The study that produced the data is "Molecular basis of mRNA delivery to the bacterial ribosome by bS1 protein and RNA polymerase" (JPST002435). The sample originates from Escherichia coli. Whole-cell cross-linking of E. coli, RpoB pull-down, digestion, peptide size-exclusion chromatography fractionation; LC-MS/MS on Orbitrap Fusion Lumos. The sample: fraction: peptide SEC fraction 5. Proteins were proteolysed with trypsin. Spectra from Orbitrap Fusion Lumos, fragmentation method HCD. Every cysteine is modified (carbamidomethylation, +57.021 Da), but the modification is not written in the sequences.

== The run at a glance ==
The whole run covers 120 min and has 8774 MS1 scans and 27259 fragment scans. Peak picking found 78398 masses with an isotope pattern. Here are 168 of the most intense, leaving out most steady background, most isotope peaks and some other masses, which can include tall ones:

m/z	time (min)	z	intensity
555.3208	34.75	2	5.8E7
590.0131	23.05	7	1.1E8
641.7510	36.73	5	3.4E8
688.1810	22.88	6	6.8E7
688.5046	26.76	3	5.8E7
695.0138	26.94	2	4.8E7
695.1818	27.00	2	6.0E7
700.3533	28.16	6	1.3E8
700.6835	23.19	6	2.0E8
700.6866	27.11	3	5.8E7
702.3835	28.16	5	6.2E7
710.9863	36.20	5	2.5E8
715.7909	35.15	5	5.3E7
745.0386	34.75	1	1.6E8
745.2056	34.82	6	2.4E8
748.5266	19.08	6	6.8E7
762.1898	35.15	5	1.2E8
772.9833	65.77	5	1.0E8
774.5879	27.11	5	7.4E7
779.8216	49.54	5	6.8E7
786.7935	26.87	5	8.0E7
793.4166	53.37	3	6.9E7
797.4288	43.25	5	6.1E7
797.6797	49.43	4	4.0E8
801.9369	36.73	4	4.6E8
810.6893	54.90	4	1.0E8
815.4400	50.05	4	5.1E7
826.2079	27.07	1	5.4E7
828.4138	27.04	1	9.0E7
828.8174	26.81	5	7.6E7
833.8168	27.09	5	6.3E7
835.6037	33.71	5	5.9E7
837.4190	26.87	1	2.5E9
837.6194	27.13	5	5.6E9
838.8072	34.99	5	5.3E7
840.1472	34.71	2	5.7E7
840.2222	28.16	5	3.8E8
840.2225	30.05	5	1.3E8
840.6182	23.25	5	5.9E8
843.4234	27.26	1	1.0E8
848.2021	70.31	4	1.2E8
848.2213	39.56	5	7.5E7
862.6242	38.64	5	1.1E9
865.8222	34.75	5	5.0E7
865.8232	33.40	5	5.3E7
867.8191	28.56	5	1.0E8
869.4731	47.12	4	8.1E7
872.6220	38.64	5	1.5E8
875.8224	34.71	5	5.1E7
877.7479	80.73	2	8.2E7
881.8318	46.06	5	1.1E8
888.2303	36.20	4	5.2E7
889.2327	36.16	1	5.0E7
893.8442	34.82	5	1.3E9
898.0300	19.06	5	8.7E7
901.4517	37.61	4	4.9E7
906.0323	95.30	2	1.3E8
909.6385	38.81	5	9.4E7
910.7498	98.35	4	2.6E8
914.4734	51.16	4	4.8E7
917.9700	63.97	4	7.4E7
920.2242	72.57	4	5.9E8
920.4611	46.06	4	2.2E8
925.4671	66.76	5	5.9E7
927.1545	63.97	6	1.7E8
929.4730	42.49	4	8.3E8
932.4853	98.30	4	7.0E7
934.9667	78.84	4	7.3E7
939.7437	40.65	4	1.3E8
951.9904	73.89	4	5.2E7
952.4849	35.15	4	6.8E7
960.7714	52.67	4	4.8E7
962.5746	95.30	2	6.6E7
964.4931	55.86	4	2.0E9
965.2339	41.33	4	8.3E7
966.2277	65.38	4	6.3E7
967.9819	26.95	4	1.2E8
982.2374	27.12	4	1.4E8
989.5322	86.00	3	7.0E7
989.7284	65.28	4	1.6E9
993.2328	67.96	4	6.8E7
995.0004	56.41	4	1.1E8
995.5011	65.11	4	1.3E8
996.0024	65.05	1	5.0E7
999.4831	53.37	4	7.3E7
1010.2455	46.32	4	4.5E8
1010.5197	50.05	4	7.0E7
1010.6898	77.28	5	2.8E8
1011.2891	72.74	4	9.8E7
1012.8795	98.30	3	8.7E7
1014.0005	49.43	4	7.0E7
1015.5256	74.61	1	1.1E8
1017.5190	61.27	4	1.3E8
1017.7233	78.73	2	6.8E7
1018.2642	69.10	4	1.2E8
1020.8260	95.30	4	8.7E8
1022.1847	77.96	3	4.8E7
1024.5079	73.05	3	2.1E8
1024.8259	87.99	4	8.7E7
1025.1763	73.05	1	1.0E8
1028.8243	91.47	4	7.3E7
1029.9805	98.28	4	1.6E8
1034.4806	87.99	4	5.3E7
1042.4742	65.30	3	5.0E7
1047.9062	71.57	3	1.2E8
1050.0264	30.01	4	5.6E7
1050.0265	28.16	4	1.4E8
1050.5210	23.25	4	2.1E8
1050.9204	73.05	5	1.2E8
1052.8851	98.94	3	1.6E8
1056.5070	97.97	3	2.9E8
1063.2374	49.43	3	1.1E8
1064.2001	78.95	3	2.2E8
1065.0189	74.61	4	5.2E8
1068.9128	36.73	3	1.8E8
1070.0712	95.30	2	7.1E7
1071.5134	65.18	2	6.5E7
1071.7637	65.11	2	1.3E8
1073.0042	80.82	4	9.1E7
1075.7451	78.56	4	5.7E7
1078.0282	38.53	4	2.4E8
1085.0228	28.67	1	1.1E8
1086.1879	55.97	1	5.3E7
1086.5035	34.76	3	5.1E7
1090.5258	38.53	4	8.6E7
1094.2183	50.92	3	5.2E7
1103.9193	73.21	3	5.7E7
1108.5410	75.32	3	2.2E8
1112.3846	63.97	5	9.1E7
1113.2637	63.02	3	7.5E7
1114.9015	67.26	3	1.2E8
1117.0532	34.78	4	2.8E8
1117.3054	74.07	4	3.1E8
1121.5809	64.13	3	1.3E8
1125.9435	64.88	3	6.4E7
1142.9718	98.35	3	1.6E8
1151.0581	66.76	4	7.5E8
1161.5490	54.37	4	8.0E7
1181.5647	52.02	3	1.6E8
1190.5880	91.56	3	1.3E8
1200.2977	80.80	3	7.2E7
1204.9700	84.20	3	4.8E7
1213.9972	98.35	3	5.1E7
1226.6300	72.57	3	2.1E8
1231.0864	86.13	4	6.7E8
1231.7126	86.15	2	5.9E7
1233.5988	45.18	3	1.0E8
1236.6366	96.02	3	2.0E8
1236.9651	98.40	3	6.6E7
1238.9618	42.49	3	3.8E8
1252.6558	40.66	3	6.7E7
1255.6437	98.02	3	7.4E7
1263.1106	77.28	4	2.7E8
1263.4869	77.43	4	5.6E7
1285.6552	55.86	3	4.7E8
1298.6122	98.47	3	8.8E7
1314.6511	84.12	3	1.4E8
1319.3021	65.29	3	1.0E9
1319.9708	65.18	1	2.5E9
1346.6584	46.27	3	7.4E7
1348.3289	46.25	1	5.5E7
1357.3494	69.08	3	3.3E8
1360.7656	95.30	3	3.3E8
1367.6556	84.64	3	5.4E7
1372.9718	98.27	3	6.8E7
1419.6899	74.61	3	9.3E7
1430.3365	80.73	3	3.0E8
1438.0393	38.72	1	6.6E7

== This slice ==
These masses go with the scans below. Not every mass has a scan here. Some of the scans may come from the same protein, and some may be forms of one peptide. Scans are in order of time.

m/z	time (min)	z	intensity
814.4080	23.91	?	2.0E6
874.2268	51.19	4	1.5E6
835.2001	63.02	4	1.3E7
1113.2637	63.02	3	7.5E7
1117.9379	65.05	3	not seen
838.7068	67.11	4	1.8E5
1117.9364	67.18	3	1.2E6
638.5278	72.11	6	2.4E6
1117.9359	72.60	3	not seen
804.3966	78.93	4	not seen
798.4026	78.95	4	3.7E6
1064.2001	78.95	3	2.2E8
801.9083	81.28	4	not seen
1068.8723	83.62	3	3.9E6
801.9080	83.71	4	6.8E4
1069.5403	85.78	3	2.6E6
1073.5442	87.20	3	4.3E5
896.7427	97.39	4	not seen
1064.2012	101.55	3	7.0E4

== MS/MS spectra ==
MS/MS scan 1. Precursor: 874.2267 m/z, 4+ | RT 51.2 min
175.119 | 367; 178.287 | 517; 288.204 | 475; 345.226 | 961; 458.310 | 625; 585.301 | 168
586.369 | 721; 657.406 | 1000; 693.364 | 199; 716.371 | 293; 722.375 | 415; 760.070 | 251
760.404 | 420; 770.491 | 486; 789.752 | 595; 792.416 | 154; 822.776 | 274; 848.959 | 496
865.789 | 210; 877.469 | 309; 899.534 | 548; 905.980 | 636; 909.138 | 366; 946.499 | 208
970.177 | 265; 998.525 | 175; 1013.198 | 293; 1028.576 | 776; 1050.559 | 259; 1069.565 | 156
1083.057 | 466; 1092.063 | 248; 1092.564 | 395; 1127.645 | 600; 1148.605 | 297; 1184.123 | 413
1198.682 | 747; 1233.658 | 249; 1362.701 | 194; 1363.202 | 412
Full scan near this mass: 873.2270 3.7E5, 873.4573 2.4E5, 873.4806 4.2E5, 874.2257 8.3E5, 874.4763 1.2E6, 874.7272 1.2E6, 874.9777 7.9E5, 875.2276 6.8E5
Top hit: RAELDGKPVIVCSTGIGGPSTSIAVEELAQLGIR - 0.99
What each peak is:
- 175.119: y1 +R
- 288.204: y2 +I
- 345.226: y3 +G
- 458.310: y4 +L
- 586.369: y5 +Q
- 657.406: y6 +A
- 770.491: y7 +L
- 899.534: y8 +E
- 1028.576: y9 +E
- 1127.645: y10 +V
- 1198.682: y11 +A
- 585.301: b5
- 792.416: b15²⁺
- 848.959: b16²⁺ +I
- 877.469: b17²⁺ +G
- 905.980: b18²⁺ +G
- 1092.063: b22²⁺
- 1148.605: b23²⁺ +I
- 1184.123: b24²⁺ +A
- 789.752: b24³⁺
- 1233.658: b25²⁺ +V
- 822.776: b25³⁺
- 865.789: b26³⁺ +E
- 1362.701: b27²⁺ +E
- 946.499: b28³⁺ +L
- 970.177: b29³⁺ +A
- 1050.559: b31³⁺ +QL
- 1069.565: b32³⁺ +G
- 1083.057: b22-H2O²⁺
- 1092.564: b22²⁺ iso1
- 1363.202: b27²⁺ iso1

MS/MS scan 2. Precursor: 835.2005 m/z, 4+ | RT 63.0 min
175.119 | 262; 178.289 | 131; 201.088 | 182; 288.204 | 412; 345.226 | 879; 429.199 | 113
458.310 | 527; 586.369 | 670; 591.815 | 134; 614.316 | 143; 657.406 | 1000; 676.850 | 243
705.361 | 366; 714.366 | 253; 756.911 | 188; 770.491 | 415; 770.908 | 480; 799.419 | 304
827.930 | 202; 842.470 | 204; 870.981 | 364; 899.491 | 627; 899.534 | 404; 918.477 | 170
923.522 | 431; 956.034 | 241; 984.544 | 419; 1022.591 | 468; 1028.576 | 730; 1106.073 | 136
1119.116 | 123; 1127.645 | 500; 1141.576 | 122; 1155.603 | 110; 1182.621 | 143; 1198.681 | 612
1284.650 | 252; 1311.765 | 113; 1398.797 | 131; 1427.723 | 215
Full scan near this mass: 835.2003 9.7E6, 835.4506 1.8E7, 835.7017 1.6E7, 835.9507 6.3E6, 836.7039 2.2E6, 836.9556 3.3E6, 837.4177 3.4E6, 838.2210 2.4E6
Against scan 1, the neutral mass is about 156.10 Da lighter. The peaks in common include that scan's y4, y5, y6, y7, y8, y9, y10 and y11. Moved by the same mass, divided by the ion's charge: that scan's b5 to 429.199 (b4 here), b15²⁺ to 714.366 (b14²⁺ here), b16²⁺ to 770.908 (b15²⁺ here), b17²⁺ to 799.419 (b16²⁺ here), b18²⁺ to 827.930 (b17²⁺ here).
Top hit: AELDGKPVIVCSTGIGGPSTSIAVEELAQLGIR - 0.99
What each peak is:
- 175.119: y1 +R
- 288.204: y2 +I
- 345.226: y3 +G
- 458.310: y4 +L
- 586.369: y5 +Q
- 657.406: y6 +A
- 770.491: y7 +L
- 899.534: y8 +E
- 1028.576: y9 +E
- 1127.645: y10 +V
- 1198.681: y11 +A
- 1311.765: y12 +I
- 1398.797: y13 +S
- 842.470: y16²⁺ +PST
- 870.981: y17²⁺ +G
- 899.491: y18²⁺ +G
- 956.034: y19²⁺ +I
- 984.544: y20²⁺ +G
- 756.911: y30⁴⁺
- 201.088: b2 +AE
- 429.199: b4 +LD
- 614.316: b6 +GK
- 923.522: b9 +PVI
- 1022.591: b10 +V
- 1182.621: b11 +C
- 591.815: b11²⁺
- 1427.723: b14 +STG
- 714.366: b14²⁺
- 770.908: b15²⁺ +I
- 799.419: b16²⁺ +G
- 827.930: b17²⁺ +G
- 1106.073: b23²⁺
- 1155.603: b24²⁺ +V
- 1284.650: b26²⁺ +EE
- 676.850: b13-H2O²⁺
- 705.361: b14-H2O²⁺

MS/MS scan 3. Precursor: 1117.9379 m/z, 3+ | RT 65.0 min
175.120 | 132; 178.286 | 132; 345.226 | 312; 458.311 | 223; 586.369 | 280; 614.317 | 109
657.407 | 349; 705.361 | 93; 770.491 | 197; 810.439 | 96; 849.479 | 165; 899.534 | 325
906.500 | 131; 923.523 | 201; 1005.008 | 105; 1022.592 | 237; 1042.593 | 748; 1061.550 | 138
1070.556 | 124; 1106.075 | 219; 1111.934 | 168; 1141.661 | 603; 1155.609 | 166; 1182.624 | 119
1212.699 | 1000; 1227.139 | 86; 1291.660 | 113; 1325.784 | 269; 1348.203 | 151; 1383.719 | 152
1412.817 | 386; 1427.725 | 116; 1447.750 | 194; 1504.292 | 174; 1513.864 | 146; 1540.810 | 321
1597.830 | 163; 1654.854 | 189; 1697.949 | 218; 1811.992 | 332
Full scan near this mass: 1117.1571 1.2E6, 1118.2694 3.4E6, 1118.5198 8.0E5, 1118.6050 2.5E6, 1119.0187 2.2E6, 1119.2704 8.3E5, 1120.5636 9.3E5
Against scan 2, the neutral mass is about 14.02 Da heavier. The peaks in common include scan 2's b24²⁺, y1, y3, y4, y5, y6, y7 and y8. Shifted by that mass, divided by the ion's charge: that scan's b26²⁺ to 1291.660, y9 to 1042.593, y10 to 1141.661, y11 to 1212.699, y12 to 1325.784.
Top hit: AELDGKPVIVCSTGIGGPSTSIAVE[+14.0157]ELAQLGIR - 0.90
What each peak is:
- 175.120: y1 +R
- 345.226: y3 +GI
- 458.311: y4 +L
- 586.369: y5 +Q
- 657.407: y6 +A
- 770.491: y7 +L
- 899.534: y8 +E
- 1042.593: y9 +E[+14.0157]
- 1141.661: y10 +V
- 1212.699: y11 +A
- 1325.784: y12 +I
- 1412.817: y13 +S
- 1513.864: y14 +T
- 1697.949: y16 +PS
- 849.479: y16²⁺
- 1811.992: y18 +GG
- 906.500: y18²⁺
- 614.317: b6
- 810.439: b8 +PV
- 923.523: b9 +I
- 1022.592: b10 +V
- 1182.624: b11 +C
- 1427.725: b14 +STG
- 1540.810: b15 +I
- 1597.830: b16 +G
- 1654.854: b17 +G
- 1070.556: b22²⁺
- 1106.075: b23²⁺ +A
- 1155.609: b24²⁺ +V
- 1227.139: b25²⁺ +E[+14.0157]
- 1291.660: b26²⁺ +E
- 1348.203: b27²⁺ +L
- 1383.719: b28²⁺ +A
- 1447.750: b29²⁺ +Q
- 1504.292: b30²⁺ +L
- 705.361: b14-H2O²⁺
- 1005.008: b21-H2O²⁺
- 1061.550: b22-H2O²⁺
- 1111.934: parent-H2O³⁺

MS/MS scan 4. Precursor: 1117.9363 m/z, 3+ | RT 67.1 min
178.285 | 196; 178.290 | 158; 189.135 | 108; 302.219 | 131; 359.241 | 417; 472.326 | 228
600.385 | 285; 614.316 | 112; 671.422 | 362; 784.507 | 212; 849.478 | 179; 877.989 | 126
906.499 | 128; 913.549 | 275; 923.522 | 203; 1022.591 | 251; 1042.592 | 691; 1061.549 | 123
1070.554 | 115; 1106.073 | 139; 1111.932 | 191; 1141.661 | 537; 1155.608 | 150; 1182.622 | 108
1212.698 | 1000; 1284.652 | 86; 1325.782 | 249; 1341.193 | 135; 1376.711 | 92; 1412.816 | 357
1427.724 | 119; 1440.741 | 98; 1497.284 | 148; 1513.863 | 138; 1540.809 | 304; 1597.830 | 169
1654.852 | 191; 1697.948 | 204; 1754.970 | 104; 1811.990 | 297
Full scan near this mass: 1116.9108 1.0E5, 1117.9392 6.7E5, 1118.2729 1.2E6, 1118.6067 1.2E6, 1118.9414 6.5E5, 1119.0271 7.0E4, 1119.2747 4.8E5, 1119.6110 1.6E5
The same precursor as scan 3, but 2 min later. A modification may sit on another residue here, which would move the fragments between the two sites. Recurring here: that scan's y11, y12, y13, y14, y16, y16²⁺, y18 and y18²⁺.
Top hit: AELDGKPVIVCSTGIGGPSTSIAVEELAQLGIR[+14.0157] - 0.90
What each peak is:
- 189.135: y1 +R[+14.0157]
- 302.219: y2 +I
- 359.241: y3 +G
- 472.326: y4 +L
- 600.385: y5 +Q
- 671.422: y6 +A
- 784.507: y7 +L
- 913.549: y8 +E
- 1042.592: y9 +E
- 1141.661: y10 +V
- 1212.698: y11 +A
- 1325.782: y12 +I
- 1412.816: y13 +S
- 1513.863: y14 +T
- 1697.948: y16 +PS
- 849.478: y16²⁺
- 1754.970: y17 +G
- 877.989: y17²⁺
- 1811.990: y18 +G
- 906.499: y18²⁺
- 614.316: b6
- 923.522: b9 +PVI
- 1022.591: b10 +V
- 1182.622: b11 +C
- 1427.724: b14 +STG
- 1540.809: b15 +I
- 1597.830: b16 +G
- 1654.852: b17 +G
- 1070.554: b22²⁺
- 1106.073: b23²⁺ +A
- 1155.608: b24²⁺ +V
- 1284.652: b26²⁺ +EE
- 1341.193: b27²⁺ +L
- 1376.711: b28²⁺ +A
- 1440.741: b29²⁺ +Q
- 1497.284: b30²⁺ +L
- 1061.549: b22-H2O²⁺
- 1111.932: parent-H2O³⁺

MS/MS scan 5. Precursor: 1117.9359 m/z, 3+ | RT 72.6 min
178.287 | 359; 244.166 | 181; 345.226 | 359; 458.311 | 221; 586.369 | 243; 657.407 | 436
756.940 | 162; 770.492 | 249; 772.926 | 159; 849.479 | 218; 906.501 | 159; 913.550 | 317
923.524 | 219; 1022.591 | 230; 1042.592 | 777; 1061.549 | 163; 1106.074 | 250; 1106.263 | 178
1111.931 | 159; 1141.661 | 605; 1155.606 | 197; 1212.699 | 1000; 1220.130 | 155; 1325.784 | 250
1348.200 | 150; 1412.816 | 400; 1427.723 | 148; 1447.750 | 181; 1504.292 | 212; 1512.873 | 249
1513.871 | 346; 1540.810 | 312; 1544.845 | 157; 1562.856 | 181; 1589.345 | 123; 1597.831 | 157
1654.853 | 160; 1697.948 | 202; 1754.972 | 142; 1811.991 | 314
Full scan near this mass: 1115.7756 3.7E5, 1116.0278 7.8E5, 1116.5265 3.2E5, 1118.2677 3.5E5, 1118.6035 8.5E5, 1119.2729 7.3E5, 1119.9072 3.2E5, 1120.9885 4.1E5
Same precursor as scan 4, but 6 min later. A modification may sit on another residue here, which would move the fragments between the two sites. Shared peaks include that scan's y12, y13, y14, y16, y16²⁺, y17, y18 and y18²⁺.
Top hit: AELDGKPVIVCSTGIGGPSTSIAVEE[+14.0157]LAQLGIR - 0.90
What each peak is:
- 345.226: y3 +GIR
- 458.311: y4 +L
- 586.369: y5 +Q
- 657.407: y6 +A
- 770.492: y7 +L
- 913.550: y8 +E[+14.0157]
- 1042.592: y9 +E
- 1141.661: y10 +V
- 1212.699: y11 +A
- 1325.784: y12 +I
- 1412.816: y13 +S
- 1513.871: y14 +T
- 1697.948: y16 +PS
- 849.479: y16²⁺
- 1754.972: y17 +G
- 1811.991: y18 +G
- 906.501: y18²⁺
- 923.524: b9
- 1022.591: b10 +V
- 1427.723: b14
- 1540.810: b15 +I
- 1597.831: b16 +G
- 1654.853: b17 +G
- 1106.074: b23²⁺
- 1155.606: b24²⁺ +V
- 1220.130: b25²⁺ +E
- 1348.200: b27²⁺ +E[+14.0157]L
- 1447.750: b29²⁺ +AQ
- 1504.292: b30²⁺ +L
- 1589.345: b32²⁺ +GI
- 1061.549: b22-H2O²⁺
- 1111.931: parent-H2O³⁺

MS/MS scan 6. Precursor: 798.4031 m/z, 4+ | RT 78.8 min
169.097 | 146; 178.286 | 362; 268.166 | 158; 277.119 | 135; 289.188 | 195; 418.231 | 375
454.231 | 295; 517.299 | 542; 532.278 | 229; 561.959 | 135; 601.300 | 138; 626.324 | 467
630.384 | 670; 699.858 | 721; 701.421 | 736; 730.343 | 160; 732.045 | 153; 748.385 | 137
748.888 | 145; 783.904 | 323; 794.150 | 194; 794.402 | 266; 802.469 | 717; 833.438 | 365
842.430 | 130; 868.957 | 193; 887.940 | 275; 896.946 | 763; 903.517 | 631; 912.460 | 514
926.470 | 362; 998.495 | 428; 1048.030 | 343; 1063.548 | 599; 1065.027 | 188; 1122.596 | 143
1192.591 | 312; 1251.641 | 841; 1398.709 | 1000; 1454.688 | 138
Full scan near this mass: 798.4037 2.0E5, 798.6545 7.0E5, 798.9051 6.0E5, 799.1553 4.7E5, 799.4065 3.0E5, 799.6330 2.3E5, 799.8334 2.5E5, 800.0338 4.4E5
Top hit: LDGASLHFAPLEFPAVADFECTTALVEAAK - 0.99
What each peak is:
- 289.188: y3 +AAK
- 418.231: y4 +E
- 517.299: y5 +V
- 630.384: y6 +L
- 701.421: y7 +A
- 802.469: y8 +T
- 903.517: y9 +T
- 1063.548: y10 +C
- 532.278: y10²⁺
- 1192.591: y11 +E
- 1454.688: y13 +DF
- 896.946: y17²⁺
- 912.460: b9
- 1122.596: b11 +PL
- 1251.641: b12 +E
- 626.324: b12²⁺
- 1398.709: b13 +F
- 699.858: b13²⁺
- 748.385: b14²⁺ +P
- 783.904: b15²⁺ +A
- 833.438: b16²⁺ +V
- 868.957: b17²⁺ +A
- 926.470: b18²⁺ +D
- 887.940: y17-H2O²⁺
- 794.150: parent-NH3⁴⁺
- 169.097: AP internal
- 268.166: PAV internal
- 277.119: EF internal
- 454.231: PAVAD internal
- 601.300: PAVADF internal
- 748.888: b14²⁺ iso1
- 794.402: parent-NH3⁴⁺ iso1

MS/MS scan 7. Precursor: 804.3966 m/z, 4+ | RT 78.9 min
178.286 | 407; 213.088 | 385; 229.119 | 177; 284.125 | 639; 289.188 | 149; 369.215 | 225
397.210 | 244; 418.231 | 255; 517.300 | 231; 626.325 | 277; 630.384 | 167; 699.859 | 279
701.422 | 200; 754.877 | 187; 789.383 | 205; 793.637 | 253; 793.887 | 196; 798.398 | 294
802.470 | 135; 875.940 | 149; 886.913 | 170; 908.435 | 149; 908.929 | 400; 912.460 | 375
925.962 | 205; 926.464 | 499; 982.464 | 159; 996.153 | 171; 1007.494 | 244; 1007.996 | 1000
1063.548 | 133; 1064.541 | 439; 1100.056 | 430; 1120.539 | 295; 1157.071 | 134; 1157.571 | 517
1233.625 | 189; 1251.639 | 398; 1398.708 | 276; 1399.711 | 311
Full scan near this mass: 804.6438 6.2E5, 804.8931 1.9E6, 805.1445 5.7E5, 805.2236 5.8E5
Top hit: LDGASLHFAPLEFPAVADFECTTALVEAAK and an aluminium ion in place of three protons (+23.958 Da), position not fixed by the fragments - 0.40
What each peak is:
- 289.188: y3 +AAK
- 418.231: y4 +E
- 517.300: y5 +V
- 630.384: y6 +L
- 701.422: y7 +A
- 802.470: y8 +T
- 1063.548: y10 +CT
- 908.929: y17²⁺
- 982.464: y18²⁺ +F
- 996.153: y28³⁺
- 229.119: b2 +LD
- 912.460: b9
- 1251.639: b12 +PLE
- 626.325: b12²⁺
- 1398.708: b13 +F
- 699.859: b13²⁺
- 1233.625: b12-H2O
- 1399.711: b13 iso1

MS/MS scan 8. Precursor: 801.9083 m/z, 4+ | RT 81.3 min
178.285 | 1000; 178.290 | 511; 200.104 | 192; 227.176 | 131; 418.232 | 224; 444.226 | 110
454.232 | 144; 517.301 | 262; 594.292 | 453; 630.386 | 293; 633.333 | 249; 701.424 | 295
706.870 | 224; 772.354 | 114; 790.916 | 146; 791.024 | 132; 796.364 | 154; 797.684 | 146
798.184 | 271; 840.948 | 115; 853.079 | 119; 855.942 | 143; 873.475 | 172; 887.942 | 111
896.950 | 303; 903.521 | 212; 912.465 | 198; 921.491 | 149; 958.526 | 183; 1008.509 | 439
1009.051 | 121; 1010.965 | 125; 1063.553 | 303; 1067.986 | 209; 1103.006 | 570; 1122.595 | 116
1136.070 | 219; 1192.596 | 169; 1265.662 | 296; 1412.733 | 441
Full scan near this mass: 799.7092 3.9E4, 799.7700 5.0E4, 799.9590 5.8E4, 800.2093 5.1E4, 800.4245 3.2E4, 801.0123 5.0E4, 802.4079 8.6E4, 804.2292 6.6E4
Top hit: LDGASLHFAPLE[+14.0157]FPAVADFECTTALVEAAK - 0.40
What each peak is:
- 418.232: y4
- 517.301: y5 +V
- 630.386: y6 +L
- 701.424: y7 +A
- 903.521: y9 +TT
- 1063.553: y10 +C
- 1192.596: y11 +E
- 896.950: y17²⁺
- 912.465: b9
- 1122.595: b11 +PL
- 1265.662: b12 +E[+14.0157]
- 633.333: b12²⁺
- 1412.733: b13 +F
- 706.870: b13²⁺
- 790.916: b15²⁺ +PA
- 887.942: y17-H2O²⁺
- 454.232: PAVAD internal

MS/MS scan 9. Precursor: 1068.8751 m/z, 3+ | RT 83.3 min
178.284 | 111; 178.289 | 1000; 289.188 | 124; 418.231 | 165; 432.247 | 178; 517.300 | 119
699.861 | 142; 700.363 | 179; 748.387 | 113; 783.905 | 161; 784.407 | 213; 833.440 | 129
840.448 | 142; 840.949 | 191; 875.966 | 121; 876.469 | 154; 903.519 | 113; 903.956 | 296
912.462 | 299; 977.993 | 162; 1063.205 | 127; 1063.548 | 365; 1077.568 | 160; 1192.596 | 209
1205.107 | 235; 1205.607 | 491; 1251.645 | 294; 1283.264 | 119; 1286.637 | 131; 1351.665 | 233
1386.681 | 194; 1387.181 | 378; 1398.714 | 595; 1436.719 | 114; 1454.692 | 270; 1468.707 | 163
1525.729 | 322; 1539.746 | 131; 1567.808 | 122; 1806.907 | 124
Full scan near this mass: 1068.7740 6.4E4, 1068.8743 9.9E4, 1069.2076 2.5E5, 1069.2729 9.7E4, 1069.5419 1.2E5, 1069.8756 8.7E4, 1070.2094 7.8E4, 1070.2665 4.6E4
Top hit: no peptide assigned

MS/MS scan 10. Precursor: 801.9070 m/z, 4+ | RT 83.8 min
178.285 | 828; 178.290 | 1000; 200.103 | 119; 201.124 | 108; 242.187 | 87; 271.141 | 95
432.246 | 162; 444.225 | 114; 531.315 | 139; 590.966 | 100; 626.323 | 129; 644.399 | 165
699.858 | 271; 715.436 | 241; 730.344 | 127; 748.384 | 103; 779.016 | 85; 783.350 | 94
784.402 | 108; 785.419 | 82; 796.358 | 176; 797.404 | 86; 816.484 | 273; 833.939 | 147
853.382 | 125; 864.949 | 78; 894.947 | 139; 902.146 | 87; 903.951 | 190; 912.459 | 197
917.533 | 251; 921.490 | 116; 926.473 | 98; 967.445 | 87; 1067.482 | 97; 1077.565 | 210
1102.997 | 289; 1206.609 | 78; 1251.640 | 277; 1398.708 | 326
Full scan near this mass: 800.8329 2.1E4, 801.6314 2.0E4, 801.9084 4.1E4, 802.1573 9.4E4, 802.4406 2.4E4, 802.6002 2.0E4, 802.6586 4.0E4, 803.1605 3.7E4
Top hit: LDGASLHFAPLEFPAVADFECTTALVE[+14.0157]AAK - 0.40
What each peak is:
- 432.246: y4
- 531.315: y5 +V
- 644.399: y6 +L
- 715.436: y7 +A
- 816.484: y8 +T
- 917.533: y9 +T
- 1077.565: y10 +C
- 1206.609: y11 +E
- 903.951: y17²⁺
- 912.459: b9
- 1251.640: b12 +PLE
- 626.323: b12²⁺
- 1398.708: b13 +F
- 699.858: b13²⁺
- 748.384: b14²⁺ +P
- 926.473: b18²⁺
- 894.947: y17-H2O²⁺
- 201.124: a2
- 797.404: parent-H2O⁴⁺

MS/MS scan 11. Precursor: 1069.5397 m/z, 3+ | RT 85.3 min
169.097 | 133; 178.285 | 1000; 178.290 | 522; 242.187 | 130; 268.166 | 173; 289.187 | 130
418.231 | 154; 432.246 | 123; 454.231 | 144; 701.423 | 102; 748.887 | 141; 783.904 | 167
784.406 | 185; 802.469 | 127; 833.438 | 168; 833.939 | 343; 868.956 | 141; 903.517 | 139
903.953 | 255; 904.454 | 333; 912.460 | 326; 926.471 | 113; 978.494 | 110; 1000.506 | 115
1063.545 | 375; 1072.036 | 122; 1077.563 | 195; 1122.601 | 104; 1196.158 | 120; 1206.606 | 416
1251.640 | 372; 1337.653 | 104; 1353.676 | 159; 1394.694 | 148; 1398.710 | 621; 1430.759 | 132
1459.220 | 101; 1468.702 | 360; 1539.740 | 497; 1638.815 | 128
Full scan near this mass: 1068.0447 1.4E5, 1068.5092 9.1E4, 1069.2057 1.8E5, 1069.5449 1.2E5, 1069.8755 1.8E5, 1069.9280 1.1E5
Top hit: not identified

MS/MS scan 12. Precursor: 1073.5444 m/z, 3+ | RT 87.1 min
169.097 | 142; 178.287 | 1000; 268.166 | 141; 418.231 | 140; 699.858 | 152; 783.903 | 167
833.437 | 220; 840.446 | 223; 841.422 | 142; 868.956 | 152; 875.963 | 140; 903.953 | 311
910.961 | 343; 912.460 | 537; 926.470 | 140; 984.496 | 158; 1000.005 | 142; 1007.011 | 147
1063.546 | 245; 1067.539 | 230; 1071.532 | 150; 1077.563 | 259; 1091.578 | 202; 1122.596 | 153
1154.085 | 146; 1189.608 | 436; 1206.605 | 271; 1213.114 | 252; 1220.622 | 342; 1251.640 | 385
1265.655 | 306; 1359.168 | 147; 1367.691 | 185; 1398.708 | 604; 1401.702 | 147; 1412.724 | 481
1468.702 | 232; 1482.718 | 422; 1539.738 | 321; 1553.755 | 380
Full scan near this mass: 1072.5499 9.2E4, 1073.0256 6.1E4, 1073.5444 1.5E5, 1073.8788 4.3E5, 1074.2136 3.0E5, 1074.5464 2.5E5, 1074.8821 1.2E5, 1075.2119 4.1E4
Top hit: LDGASLHFAPLEFPAVADFE[+14.0157]CTTALVE[+14.0157]AAK - 0.35
What each peak is:
- 1077.563: y10
- 1220.622: y11 +E[+14.0157]
- 1367.691: y12 +F
- 1482.718: y13 +D
- 1553.755: y14 +A
- 910.961: y17²⁺ +PAV
- 984.496: y18²⁺ +F
- 1154.085: y21²⁺ +PLE
- 1189.608: y22²⁺ +A
- 841.422: b8
- 912.460: b9 +A
- 1122.596: b11 +PL
- 1251.640: b12 +E
- 1398.708: b13 +F
- 699.858: b13²⁺
- 783.903: b15²⁺ +PA
- 833.437: b16²⁺ +V
- 868.956: b17²⁺ +A
- 926.470: b18²⁺ +D
- 1000.005: b19²⁺ +F
- 1071.532: b20²⁺ +E[+14.0157]
- 1067.539: parent-H2O³⁺
- 169.097: AP internal
- 268.166: PAV internal

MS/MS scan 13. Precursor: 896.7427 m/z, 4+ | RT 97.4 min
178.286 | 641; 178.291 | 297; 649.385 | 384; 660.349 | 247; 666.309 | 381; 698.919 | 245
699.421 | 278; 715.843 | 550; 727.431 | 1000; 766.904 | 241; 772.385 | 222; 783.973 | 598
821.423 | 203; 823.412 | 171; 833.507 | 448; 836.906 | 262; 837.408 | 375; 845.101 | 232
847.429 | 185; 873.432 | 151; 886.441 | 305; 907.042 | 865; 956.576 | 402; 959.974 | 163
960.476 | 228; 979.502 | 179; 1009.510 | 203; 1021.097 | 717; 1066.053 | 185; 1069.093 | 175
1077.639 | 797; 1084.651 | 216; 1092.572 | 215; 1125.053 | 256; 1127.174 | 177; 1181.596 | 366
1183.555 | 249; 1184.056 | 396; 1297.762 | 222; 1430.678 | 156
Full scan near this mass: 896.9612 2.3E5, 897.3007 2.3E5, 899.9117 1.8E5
Top hit: VTHQM[+15.9949]LFNTDQVIEVFVIGVGGVGGALLEQLKR - 0.90
What each peak is:
- 1084.651: y10
- 1297.762: y13 +GGV
- 649.385: y13²⁺
- 698.919: y14²⁺ +V
- 727.431: y15²⁺ +G
- 783.973: y16²⁺ +I
- 833.507: y17²⁺ +V
- 907.042: y18²⁺ +F
- 956.576: y19²⁺ +V
- 1021.097: y20²⁺ +E
- 1077.639: y21²⁺ +I
- 1127.174: y22²⁺ +V
- 873.432: b7
- 666.309: b11²⁺
- 1430.678: b12 +V
- 715.843: b12²⁺
- 772.385: b13²⁺ +I
- 836.906: b14²⁺ +E
- 886.441: b15²⁺ +V
- 959.974: b16²⁺ +F
- 1009.510: b17²⁺ +V
- 1066.053: b18²⁺ +I
- 699.421: y14²⁺ iso1
- 837.408: b14²⁺ iso1
- 960.476: b16²⁺ iso1

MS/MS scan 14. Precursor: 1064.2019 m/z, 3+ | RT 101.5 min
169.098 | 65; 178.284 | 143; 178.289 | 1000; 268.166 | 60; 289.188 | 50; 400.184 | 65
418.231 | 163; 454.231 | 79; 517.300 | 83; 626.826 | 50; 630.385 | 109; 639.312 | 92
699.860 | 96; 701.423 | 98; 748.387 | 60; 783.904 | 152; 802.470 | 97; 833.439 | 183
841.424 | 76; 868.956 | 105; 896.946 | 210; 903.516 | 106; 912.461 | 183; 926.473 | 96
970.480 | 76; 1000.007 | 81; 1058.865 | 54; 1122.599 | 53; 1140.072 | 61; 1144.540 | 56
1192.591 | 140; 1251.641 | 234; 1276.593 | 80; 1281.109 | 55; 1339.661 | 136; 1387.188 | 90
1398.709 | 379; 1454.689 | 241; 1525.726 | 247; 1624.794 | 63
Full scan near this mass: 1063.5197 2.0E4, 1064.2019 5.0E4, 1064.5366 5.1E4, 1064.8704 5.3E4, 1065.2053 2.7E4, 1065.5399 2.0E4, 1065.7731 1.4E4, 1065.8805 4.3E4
The same neutral mass as scan 6, at another charge, but 23 min later. The peaks in common include that scan's y5, y6, y7, y8, y9, y11, y13 and y17²⁺.
Top hit: LDGASLHFAPLEFPAVADFECTTALVEAAK - 0.99
What each peak is:
- 289.188: y3 +AAK
- 418.231: y4 +E
- 517.300: y5 +V
- 630.385: y6 +L
- 701.423: y7 +A
- 802.470: y8 +T
- 903.516: y9 +T
- 1192.591: y11 +EC
- 1339.661: y12 +F
- 1454.689: y13 +D
- 1525.726: y14 +A
- 1624.794: y15 +V
- 896.946: y17²⁺ +PA
- 970.480: y18²⁺ +F
- 1140.072: y21²⁺ +PLE
- 841.424: b8
- 912.461: b9 +A
- 1122.599: b11 +PL
- 1251.641: b12 +E
- 1398.709: b13 +F
- 699.860: b13²⁺
- 748.387: b14²⁺ +P
- 783.904: b15²⁺ +A
- 833.439: b16²⁺ +V
- 868.956: b17²⁺ +A
- 926.473: b18²⁺ +D
- 1000.007: b19²⁺ +F
- 1144.540: b21²⁺ +EC
- 1281.109: b24²⁺ +TTA
- 1387.188: b26²⁺ +LV
- 169.098: AP internal
- 268.166: PAV internal
- 454.231: PAVAD internal

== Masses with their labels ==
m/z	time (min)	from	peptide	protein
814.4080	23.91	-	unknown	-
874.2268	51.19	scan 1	RAELDGKPVIVCSTGIGGPSTSIAVEELAQLGIR	udp
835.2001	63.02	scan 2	AELDGKPVIVCSTGIGGPSTSIAVEELAQLGIR	udp
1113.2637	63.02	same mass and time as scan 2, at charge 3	AELDGKPVIVCSTGIGGPSTSIAVEELAQLGIR	udp
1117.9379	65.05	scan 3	AELDGKPVIVCSTGIGGPSTSIAVE[+14.0157]ELAQLGIR	udp
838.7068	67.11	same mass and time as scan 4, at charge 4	AELDGKPVIVCSTGIGGPSTSIAVEELAQLGIR[+14.0157]	udp
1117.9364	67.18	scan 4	AELDGKPVIVCSTGIGGPSTSIAVEELAQLGIR[+14.0157]	udp
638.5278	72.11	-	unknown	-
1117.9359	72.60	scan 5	AELDGKPVIVCSTGIGGPSTSIAVEE[+14.0157]LAQLGIR	udp
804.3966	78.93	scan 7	LDGASLHFAPLEFPAVADFECTTALVEAAK with an aluminium ion in place of three protons (+23.958 Da) (unlocalised) (only a guess)	udp, if the peptide is right
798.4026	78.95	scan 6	LDGASLHFAPLEFPAVADFECTTALVEAAK	udp
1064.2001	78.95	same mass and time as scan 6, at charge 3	LDGASLHFAPLEFPAVADFECTTALVEAAK	udp
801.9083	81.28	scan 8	LDGASLHFAPLE[+14.0157]FPAVADFECTTALVEAAK (only a guess)	udp, if the peptide is right
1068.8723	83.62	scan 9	unknown	-
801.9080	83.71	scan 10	LDGASLHFAPLEFPAVADFECTTALVE[+14.0157]AAK (only a guess)	udp, if the peptide is right
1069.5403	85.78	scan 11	unknown	-
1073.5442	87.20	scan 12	LDGASLHFAPLEFPAVADFE[+14.0157]CTTALVE[+14.0157]AAK (only a guess)	udp, if the peptide is right
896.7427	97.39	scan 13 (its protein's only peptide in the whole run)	VTHQM[+15.9949]LFNTDQVIEVFVIGVGGVGGALLEQLKR	thrA (rests on one peptide)
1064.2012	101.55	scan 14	LDGASLHFAPLEFPAVADFECTTALVEAAK	udp

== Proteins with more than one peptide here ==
- Scans 1, 2, 3, 4, 5, 6 and 14: 3 peptides of Uridine phosphorylase (udp, P12758). These scans cover residues 54-87 and 116-145 of its 253 residues. Scans 7, 8, 10 and 12 may belong here too.